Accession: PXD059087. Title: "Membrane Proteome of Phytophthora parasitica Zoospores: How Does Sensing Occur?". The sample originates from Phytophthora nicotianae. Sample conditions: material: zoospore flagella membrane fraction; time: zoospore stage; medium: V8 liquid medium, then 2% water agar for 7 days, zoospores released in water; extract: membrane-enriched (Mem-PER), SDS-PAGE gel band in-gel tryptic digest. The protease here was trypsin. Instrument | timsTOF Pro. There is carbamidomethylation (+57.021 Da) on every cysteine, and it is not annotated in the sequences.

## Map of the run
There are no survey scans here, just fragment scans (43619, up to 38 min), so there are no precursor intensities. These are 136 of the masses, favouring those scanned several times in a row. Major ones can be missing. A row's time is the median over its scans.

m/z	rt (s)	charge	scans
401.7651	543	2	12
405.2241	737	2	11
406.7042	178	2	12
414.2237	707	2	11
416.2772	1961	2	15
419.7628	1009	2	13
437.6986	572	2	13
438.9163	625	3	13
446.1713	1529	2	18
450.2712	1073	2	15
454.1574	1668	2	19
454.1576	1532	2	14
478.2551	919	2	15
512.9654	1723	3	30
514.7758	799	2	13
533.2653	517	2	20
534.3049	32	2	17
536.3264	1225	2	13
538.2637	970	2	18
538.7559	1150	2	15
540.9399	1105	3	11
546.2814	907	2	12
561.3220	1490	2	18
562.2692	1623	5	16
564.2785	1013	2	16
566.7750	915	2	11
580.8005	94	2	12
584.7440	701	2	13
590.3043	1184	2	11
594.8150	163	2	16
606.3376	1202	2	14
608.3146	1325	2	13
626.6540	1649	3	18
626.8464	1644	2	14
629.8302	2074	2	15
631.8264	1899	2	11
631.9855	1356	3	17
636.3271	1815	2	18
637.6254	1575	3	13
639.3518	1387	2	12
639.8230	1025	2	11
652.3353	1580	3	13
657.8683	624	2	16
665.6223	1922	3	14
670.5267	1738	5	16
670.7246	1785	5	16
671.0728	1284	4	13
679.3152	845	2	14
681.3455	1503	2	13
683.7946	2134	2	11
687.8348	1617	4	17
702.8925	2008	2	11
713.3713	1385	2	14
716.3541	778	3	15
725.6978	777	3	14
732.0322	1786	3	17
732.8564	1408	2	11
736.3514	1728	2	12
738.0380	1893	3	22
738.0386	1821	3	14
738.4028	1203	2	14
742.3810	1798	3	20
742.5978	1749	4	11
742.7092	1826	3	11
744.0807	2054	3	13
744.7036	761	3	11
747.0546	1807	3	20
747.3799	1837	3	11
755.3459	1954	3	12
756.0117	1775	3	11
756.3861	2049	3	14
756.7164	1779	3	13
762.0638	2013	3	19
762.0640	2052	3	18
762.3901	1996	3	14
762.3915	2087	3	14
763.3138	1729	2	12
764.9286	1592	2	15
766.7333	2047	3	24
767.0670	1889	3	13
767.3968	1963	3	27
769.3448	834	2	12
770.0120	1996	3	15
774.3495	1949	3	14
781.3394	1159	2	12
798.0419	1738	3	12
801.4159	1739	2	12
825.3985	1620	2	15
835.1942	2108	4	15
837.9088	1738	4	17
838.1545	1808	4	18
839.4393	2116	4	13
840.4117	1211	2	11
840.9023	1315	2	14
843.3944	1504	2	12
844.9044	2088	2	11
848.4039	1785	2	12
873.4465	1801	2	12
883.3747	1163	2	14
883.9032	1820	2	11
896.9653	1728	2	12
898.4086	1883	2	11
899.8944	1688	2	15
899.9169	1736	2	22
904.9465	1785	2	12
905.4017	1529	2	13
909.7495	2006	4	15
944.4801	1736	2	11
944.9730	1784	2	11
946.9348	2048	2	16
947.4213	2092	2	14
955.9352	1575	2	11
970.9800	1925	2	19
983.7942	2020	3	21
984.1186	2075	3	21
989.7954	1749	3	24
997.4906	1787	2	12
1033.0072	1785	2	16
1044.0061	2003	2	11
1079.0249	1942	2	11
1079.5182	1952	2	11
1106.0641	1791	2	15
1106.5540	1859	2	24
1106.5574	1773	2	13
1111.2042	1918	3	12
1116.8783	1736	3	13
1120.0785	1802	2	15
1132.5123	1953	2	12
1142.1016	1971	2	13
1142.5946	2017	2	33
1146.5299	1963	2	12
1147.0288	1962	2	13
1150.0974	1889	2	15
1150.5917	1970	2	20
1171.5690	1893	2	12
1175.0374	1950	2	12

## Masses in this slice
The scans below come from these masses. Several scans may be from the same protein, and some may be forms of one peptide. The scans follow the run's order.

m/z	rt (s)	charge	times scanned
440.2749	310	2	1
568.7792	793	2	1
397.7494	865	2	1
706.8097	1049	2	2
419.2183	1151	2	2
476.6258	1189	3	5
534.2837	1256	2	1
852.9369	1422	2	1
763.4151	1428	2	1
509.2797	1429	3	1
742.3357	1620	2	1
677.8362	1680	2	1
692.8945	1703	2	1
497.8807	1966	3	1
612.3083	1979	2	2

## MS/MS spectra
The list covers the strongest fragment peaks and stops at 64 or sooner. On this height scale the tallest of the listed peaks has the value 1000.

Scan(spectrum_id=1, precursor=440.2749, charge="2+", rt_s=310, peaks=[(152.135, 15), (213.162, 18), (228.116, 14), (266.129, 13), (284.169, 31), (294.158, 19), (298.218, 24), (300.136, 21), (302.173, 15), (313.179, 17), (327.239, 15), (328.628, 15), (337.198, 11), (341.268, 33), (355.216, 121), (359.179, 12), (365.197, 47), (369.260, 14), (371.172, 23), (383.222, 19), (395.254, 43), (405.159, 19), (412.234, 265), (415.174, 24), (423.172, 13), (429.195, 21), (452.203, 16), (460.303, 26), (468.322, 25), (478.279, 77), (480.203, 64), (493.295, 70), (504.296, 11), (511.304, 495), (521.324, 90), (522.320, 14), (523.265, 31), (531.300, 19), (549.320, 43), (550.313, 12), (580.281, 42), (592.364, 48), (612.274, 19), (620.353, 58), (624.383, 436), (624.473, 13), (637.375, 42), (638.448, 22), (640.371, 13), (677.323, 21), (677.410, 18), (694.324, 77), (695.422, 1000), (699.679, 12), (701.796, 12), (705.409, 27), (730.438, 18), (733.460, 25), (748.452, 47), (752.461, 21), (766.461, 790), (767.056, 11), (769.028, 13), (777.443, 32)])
Ions assigned:
int. LV: 213.162
y2: 284.169
y3-H2O: 337.198
y3: 355.216
int. VGAH: 365.197
y4: 412.234
b5: 468.322
y5: 511.304
y6: 624.383
y7: 695.422
y8: 766.461
Rank 1: LAALVGAHK
Match probability: 0.95
Source protein: Aspartic protease (AM587_10002369, W2GDN7)

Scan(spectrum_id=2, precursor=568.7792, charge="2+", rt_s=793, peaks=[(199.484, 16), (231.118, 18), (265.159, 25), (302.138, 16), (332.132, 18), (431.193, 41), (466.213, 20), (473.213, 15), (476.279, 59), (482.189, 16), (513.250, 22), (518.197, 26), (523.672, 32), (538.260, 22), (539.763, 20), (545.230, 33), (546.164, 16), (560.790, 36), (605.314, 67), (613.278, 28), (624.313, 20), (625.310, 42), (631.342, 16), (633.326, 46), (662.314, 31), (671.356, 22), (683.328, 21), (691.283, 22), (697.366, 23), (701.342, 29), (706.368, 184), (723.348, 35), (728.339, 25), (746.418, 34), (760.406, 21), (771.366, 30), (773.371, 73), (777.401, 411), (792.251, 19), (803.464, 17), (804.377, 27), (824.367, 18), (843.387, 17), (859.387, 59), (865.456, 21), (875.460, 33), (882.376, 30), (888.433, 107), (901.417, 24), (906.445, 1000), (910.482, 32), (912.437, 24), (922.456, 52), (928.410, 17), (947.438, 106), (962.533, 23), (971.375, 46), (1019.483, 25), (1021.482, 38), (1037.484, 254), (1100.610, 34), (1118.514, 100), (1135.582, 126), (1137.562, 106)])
Ions assigned:
b2: 231.118
int. EAT: 302.138
b4: 431.193
y4: 476.279
y5: 605.314
y6: 706.368
y7: 777.401
b8-H2O: 843.387
y8-H2O: 888.433
y8: 906.445
y9-H2O: 1019.483
y9: 1037.484
Rank 1: VMEATESLEK
Match probability: 0.99
Source protein: phosphoglycerate kinase (L914_20426, W2M6V4)

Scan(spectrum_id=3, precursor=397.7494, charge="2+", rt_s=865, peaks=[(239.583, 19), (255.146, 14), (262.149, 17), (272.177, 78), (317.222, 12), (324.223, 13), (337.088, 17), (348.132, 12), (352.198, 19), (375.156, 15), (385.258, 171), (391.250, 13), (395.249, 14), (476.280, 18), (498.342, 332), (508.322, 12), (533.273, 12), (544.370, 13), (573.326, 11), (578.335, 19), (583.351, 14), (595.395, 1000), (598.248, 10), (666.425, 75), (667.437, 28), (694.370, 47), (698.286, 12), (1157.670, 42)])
Ions assigned:
y2-NH3: 255.146
y3: 385.258
y4: 498.342
y5: 595.395
Rank 1: GAAPIIPR
Match probability: 0.99
Source protein: AGC/PKA protein kinase (AM587_10013596, W2FVX8)

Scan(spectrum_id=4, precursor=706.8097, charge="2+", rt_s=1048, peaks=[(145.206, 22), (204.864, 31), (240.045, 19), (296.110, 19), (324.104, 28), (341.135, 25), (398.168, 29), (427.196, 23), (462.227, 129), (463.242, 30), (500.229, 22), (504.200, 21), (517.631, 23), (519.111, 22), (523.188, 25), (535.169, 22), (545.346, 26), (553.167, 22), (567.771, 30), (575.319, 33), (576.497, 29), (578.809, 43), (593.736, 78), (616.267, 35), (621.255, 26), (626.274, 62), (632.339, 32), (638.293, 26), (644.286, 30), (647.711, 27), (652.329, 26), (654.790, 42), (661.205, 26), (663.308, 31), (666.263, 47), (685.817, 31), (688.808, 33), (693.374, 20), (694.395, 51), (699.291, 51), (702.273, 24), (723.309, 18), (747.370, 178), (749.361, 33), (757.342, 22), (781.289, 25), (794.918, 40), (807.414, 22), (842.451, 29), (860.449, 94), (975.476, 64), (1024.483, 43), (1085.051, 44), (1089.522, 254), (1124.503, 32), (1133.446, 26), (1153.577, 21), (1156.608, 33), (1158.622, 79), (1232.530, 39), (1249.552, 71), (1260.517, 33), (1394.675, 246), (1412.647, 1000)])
Ions assigned:
a2: 296.110
b2: 324.104
y4: 462.227
b4-H2O: 535.169
b4: 553.167
y5: 575.319
y11-H2O 2+: 616.267
y6: 632.339
b5: 666.263
y7: 747.370
b6: 781.289
y8-H2O: 842.451
y8: 860.449
y9: 975.476
y10: 1089.522
b10-H2O: 1133.446
y11-NH3: 1232.530
y11: 1249.552
Rank 1: YCNDIDGIEASR
Match probability: 0.99
Source protein: NADPH--hemoprotein reductase (AM587_10014095, A0A0W8CLM8)

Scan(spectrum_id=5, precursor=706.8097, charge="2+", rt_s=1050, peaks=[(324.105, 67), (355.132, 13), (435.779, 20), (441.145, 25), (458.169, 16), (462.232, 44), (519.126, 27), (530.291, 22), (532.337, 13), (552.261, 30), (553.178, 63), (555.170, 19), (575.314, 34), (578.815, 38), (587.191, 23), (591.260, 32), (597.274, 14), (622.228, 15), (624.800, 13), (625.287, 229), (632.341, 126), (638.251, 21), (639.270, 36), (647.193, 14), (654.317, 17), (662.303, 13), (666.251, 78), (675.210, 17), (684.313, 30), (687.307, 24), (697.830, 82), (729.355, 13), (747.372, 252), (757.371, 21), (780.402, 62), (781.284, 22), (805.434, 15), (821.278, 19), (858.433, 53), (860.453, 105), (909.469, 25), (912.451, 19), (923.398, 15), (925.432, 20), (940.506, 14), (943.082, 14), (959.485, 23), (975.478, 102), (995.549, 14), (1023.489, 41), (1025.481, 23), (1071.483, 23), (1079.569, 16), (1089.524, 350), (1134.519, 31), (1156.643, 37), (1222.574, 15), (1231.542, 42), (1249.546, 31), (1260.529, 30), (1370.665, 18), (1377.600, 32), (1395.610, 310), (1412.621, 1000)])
The same precursor as scan 4 and at about the same time. The peaks in common include that scan's y4, y5, y6, y7, y8, y9, y10 and y11.
Ions assigned:
b2: 324.105
y4: 462.232
b4: 553.178
y5: 575.314
y11 2+: 625.287
y6: 632.341
b5: 666.251
y7-H2O: 729.355
y7: 747.372
b6: 781.284
b7-NH3: 821.278
y8: 860.453
y9: 975.478
y10: 1089.524
y11-H2O: 1231.542
y11: 1249.546
parent: 1412.621
Rank 1: YCNDIDGIEASR
Match probability: 0.99
Source protein: NADPH--hemoprotein reductase (AM587_10014095, A0A0W8CLM8)

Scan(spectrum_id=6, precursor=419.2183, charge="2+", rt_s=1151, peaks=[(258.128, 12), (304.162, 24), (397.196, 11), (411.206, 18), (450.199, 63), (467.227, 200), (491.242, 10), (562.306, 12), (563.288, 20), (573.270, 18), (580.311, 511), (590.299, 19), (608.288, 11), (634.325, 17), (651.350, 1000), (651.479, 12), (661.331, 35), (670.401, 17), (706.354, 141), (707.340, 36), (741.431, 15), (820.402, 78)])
Ions assigned: nothing assigned
Rank 1: no reliable match

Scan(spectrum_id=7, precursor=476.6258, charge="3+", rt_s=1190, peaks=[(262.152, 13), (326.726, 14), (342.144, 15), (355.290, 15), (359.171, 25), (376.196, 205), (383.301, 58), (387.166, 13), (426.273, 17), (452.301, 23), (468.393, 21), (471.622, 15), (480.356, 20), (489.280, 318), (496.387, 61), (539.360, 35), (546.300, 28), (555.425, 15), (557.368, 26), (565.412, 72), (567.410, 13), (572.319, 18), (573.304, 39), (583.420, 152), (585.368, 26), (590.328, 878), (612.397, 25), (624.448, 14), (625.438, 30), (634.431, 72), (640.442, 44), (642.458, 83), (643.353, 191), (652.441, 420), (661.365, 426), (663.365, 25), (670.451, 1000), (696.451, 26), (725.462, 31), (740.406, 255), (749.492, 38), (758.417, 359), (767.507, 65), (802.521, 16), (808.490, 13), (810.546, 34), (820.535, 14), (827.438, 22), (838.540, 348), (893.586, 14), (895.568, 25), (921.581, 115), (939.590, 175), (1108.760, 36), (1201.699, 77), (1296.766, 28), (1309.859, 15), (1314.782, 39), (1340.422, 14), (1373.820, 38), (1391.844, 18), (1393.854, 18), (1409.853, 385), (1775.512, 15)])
Ions assigned: nothing assigned
Rank 1: unknown

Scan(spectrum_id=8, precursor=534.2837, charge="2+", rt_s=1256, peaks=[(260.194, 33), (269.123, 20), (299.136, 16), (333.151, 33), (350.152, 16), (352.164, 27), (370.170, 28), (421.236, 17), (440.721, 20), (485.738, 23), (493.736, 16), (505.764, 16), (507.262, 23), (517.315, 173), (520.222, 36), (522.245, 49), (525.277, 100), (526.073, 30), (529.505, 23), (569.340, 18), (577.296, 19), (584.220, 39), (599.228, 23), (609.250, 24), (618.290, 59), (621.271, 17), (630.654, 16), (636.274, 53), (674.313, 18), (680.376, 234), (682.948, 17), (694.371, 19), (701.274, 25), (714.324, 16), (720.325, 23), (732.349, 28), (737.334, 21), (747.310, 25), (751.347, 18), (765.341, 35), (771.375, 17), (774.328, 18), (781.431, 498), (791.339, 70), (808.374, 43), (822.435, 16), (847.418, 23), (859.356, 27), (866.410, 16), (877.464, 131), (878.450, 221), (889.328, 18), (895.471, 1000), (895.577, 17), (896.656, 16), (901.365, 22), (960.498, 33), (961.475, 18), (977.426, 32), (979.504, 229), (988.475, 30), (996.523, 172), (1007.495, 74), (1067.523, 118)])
Ions assigned:
y2: 260.194
b3-H2O: 269.123
int. YW: 350.152
b4-H2O: 370.170
y4: 517.315
parent-H2O 2+: 525.277
y5: 680.376
b6: 737.334
y6: 781.431
b7-NH3: 791.339
b7: 808.374
y7-H2O: 877.464
y7-NH3: 878.450
y7: 895.471
y8-NH3: 979.504
y8: 996.523
Rank 1: ATNTYWAIK
Match probability: 0.99
Source protein: AGC/PKA protein kinase (AM587_10013596, W2FVX8)

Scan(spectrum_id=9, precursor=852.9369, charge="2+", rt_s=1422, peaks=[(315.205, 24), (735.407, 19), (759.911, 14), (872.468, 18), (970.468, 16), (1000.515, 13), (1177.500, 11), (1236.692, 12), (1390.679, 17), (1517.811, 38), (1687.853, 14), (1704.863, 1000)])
Ions assigned:
y3: 315.205
y7: 735.407
y8: 872.468
b8: 970.468
b12: 1390.679
parent: 1704.863
Rank 1: FSEELVQHSSFVPAK
Match probability: 0.90
Source protein: phosphoglycerate kinase (L914_20426, W2M6V4)

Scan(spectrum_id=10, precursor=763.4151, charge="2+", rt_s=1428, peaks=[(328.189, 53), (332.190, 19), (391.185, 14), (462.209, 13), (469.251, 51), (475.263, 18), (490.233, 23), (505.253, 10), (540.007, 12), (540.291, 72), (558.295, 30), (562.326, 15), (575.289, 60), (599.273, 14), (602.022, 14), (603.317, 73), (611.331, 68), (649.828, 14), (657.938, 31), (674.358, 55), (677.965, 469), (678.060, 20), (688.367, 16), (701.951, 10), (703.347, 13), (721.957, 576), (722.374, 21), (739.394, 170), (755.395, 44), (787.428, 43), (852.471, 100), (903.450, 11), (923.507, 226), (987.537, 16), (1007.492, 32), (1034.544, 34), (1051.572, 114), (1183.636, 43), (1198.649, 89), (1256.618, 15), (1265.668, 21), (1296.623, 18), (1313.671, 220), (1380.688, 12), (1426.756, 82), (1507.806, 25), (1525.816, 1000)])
Ions assigned:
b3: 328.189
y3: 332.190
y4: 469.251
b4: 475.263
y5: 540.291
b5: 603.317
y6: 611.331
b6: 674.358
y7-NH3: 722.374
y7: 739.394
b7: 787.428
y8: 852.471
y9: 923.507
y10-NH3: 1034.544
y10: 1051.572
y11: 1198.649
b12: 1265.668
y12-NH3: 1296.623
y12: 1313.671
y13: 1426.756
parent: 1525.816
Rank 1: VLDFQALQAAHANK
Match probability: 0.99
Source protein: Dynein heavy chain 7, axonemal (L917_08713, W2L8U2)

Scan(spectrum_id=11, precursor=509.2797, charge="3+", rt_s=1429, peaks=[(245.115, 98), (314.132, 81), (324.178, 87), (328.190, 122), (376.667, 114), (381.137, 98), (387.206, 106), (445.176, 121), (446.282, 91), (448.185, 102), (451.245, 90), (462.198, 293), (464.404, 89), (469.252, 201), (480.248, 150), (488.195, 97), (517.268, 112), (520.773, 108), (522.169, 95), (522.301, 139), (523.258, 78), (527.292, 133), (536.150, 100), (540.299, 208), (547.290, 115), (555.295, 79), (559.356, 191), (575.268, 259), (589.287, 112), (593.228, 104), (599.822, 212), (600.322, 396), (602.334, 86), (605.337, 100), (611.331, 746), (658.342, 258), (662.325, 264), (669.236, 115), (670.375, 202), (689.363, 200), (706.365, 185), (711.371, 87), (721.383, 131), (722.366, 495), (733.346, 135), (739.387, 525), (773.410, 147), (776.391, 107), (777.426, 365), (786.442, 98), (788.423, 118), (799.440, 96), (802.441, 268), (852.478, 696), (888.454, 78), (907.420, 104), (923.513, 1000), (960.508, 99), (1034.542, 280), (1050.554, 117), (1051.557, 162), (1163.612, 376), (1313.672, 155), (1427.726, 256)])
Same neutral mass as scan 10, in a different charge state and at about the same time. Shared peaks include scan 10's y4, y5, y6, y7, y8, y9, y10 and y12.
Ions assigned:
b3: 328.190
y4-H2O: 451.245
y4: 469.252
y5-NH3: 523.258
y5: 540.299
y11 2+: 599.822
y6: 611.331
y7-NH3: 722.366
y7: 739.387
y8: 852.478
y9: 923.513
y10-NH3: 1034.542
y10: 1051.557
y12: 1313.672
Rank 1: VLDFQALQAAHANK
Match probability: 0.99
Source protein: Dynein heavy chain 7, axonemal (L917_08713, W2L8U2)

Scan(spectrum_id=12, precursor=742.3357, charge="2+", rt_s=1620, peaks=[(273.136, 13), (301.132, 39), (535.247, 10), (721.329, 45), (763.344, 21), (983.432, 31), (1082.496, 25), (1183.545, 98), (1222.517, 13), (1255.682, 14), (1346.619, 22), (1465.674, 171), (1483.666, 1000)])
Ions assigned:
a2: 273.136
b2: 301.132
y5: 535.247
y6: 721.329
b6: 763.344
y8: 983.432
y9: 1082.496
y10: 1183.545
b10: 1222.517
y11: 1346.619
parent: 1483.666
Rank 1: HYTVFDWGTDSR
Match probability: 0.99
Source protein: Aspartic protease (AM587_10002369, W2GDN7)

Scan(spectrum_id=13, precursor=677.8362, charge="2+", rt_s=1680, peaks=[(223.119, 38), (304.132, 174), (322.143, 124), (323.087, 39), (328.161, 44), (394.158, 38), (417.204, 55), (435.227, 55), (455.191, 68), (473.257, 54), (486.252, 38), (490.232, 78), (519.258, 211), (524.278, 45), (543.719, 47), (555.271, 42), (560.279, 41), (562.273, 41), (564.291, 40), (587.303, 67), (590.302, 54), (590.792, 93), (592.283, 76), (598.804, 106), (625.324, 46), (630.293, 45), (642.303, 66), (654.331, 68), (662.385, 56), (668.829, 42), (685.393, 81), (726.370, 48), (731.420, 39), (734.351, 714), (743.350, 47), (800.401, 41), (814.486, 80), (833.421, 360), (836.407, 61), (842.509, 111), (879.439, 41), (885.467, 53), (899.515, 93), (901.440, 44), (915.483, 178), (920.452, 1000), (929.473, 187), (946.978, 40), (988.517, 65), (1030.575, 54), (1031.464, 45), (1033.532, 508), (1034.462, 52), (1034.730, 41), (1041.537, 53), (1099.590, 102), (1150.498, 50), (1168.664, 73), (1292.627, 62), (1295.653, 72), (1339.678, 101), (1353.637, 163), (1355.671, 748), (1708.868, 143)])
Ions assigned:
b3-H2O: 304.132
b3: 322.143
b4: 435.227
y4: 519.258
y10 2+: 598.804
y5-NH3: 630.293
parent-H2O 2+: 668.829
y6: 734.351
y7: 833.421
y8: 920.452
y9: 1033.532
Rank 1: ASYLSVSQWADK
Match probability: 0.99
Source protein: phosphoglycerate kinase (L914_20426, W2M6V4)

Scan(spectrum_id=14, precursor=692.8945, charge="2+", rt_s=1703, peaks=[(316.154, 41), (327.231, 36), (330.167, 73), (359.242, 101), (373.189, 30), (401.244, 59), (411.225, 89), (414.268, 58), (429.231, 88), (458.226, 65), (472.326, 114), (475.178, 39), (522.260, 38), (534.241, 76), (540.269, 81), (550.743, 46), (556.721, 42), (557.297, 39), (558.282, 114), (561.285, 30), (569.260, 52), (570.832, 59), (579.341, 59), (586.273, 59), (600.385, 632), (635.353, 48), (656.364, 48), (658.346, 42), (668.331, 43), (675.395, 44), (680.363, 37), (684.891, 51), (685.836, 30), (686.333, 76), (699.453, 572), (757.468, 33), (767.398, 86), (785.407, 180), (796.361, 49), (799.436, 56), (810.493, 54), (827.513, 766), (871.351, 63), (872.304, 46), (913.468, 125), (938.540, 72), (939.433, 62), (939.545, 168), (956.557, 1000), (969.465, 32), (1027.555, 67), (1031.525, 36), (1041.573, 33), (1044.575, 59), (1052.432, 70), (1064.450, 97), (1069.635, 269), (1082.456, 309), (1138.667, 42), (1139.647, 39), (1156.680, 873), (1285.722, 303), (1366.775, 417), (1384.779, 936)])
Ions assigned:
b3: 316.154
int. ESL: 330.167
y3: 359.242
a4: 401.244
b4-H2O: 411.225
b4: 429.231
int. SLEQ: 458.226
y4: 472.326
b5-H2O: 540.269
b5: 558.282
y5: 600.385
a6: 658.346
b6-H2O: 668.331
b6: 686.333
y6: 699.453
b7-H2O: 767.398
b7: 785.407
y7-NH3: 810.493
y7: 827.513
b8: 913.468
y8-H2O: 938.540
y8: 956.557
y9: 1069.635
y10-H2O: 1138.667
b10: 1139.647
y10: 1156.680
y11: 1285.722
parent: 1384.779
Rank 1: VESLEQVQIIAR
Match probability: 0.99
Source protein: NADPH--hemoprotein reductase (AM587_10014095, A0A0W8CLM8)

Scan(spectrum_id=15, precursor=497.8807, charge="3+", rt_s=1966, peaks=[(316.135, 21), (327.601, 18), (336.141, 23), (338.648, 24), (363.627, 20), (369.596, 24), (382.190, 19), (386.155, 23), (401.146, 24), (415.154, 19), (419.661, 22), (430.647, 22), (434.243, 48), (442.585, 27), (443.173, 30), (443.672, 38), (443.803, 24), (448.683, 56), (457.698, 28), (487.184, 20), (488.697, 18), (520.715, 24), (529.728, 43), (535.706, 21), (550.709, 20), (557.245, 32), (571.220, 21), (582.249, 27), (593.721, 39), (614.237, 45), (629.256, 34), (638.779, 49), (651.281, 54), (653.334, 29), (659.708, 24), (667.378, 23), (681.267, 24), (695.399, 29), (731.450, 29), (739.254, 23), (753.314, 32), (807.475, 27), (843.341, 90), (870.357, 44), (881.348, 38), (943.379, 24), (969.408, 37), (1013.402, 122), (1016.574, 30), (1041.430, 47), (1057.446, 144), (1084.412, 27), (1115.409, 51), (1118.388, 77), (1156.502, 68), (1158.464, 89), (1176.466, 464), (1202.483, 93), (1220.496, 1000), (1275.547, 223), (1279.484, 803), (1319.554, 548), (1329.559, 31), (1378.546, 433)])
Ions assigned: nothing assigned
Rank 1: no reliable match

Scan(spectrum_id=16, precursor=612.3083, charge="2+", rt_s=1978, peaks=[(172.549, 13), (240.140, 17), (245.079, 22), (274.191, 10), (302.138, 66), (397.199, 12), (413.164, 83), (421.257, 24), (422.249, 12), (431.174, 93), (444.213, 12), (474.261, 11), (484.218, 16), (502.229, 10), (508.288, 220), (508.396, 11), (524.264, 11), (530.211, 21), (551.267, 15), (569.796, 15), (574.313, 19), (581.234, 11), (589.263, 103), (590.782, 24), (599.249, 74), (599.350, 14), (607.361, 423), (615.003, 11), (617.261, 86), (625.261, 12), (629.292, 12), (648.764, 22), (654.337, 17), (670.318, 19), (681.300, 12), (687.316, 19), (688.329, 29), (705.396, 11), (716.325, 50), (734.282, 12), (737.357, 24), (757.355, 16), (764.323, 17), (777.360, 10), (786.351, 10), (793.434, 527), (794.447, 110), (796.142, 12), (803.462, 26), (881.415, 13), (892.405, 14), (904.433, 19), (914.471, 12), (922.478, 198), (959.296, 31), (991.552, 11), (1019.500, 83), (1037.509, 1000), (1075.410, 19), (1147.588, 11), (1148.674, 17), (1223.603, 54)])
Ions assigned:
int. DE: 245.079
y2: 274.191
b3: 302.138
b4-H2O: 413.164
y3: 421.257
b4: 431.174
int. EWVS: 502.229
y4: 508.288
a5: 589.263
b5-H2O: 599.249
y5: 607.361
b5: 617.261
a6: 688.329
b6: 716.325
y6: 793.434
y7: 922.478
y8-H2O: 1019.500
y8: 1037.509
parent: 1223.603
Rank 1: SVDEWVSFVR
Match probability: 0.99
Source protein: Dynein heavy chain 7, axonemal (L917_08713, W2L8U2)

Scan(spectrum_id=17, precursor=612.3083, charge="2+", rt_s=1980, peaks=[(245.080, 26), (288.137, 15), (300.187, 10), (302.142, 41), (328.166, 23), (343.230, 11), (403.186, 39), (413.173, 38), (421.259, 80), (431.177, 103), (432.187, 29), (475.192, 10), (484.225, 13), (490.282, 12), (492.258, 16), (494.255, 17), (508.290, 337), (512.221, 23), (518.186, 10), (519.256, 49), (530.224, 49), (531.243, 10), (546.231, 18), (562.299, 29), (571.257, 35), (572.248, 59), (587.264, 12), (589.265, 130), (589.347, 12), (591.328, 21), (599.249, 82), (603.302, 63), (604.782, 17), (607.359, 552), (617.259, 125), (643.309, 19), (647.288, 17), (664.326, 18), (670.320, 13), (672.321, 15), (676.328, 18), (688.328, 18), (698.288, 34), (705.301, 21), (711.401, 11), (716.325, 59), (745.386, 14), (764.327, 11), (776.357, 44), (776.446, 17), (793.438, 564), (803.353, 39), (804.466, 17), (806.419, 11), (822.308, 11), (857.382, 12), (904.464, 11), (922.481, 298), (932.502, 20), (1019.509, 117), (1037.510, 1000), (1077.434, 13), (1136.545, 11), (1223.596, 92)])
The same precursor as scan 16 and at about the same time. Recurring here: scan 16's b5, b6, y3, y4, y5, y6, y7 and y8.
Ions assigned:
int. DE: 245.080
a4: 403.186
b4-H2O: 413.173
y3: 421.259
b4: 431.177
y4-H2O: 490.282
y4: 508.290
y8 2+: 519.256
int. VDEW: 530.224
a5: 589.265
y5-H2O: 589.347
b5-H2O: 599.249
parent-H2O 2+: 603.302
y5: 607.359
b5: 617.259
a6: 688.328
b6: 716.325
y6: 793.438
b7: 803.353
y7-H2O: 904.464
y7: 922.481
y8-H2O: 1019.509
y8: 1037.510
Rank 1: SVDEWVSFVR
Match probability: 0.99
Source protein: Dynein heavy chain 7, axonemal (L917_08713, W2L8U2)

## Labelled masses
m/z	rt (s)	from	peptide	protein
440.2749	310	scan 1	LAALVGAHK	Aspartic protease (W2GDN7)
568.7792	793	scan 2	VMEATESLEK	phosphoglycerate kinase (W2M6V4)
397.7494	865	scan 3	GAAPIIPR	AGC/PKA protein kinase (W2FVX8)
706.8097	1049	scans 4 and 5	YCNDIDGIEASR	NADPH--hemoprotein reductase (A0A0W8CLM8)
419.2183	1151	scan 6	unknown	-
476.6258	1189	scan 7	unknown	-
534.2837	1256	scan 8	ATNTYWAIK	AGC/PKA protein kinase (W2FVX8)
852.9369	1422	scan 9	FSEELVQHSSFVPAK	phosphoglycerate kinase (W2M6V4)
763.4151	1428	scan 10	VLDFQALQAAHANK	Dynein heavy chain 7, axonemal (W2L8U2)
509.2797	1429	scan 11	VLDFQALQAAHANK	Dynein heavy chain 7, axonemal (W2L8U2)
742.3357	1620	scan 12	HYTVFDWGTDSR	Aspartic protease (W2GDN7)
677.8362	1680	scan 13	ASYLSVSQWADK	phosphoglycerate kinase (W2M6V4)
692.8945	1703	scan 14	VESLEQVQIIAR	NADPH--hemoprotein reductase (A0A0W8CLM8)
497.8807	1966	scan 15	unknown	-
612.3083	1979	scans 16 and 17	SVDEWVSFVR	Dynein heavy chain 7, axonemal (W2L8U2)

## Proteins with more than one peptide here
- Scans 1 and 12: 2 peptides of Aspartic protease (AM587_10002369, W2GDN7). These scans cover residues 291-299 and 367-378 of its 388 residues.
- Scans 2, 9 and 13: 3 peptides of phosphoglycerate kinase (L914_20426, W2M6V4). These scans cover residues 899-910 and 967-991 of its 1691 residues.
- Scans 3 and 8: 2 peptides of AGC/PKA protein kinase (AM587_10013596, W2FVX8). These scans cover residues 43-51 and 289-296 of its 330 residues.
- Scans 4, 5 and 14: 2 peptides of NADPH--hemoprotein reductase (AM587_10014095, A0A0W8CLM8). These scans cover residues 67-78 and 90-101 of its 1053 residues.
- Scans 10, 11, 16 and 17: 2 peptides of Dynein heavy chain 7, axonemal (L917_08713, W2L8U2). These scans cover residues 444-457 and 519-528 of its 4307 residues.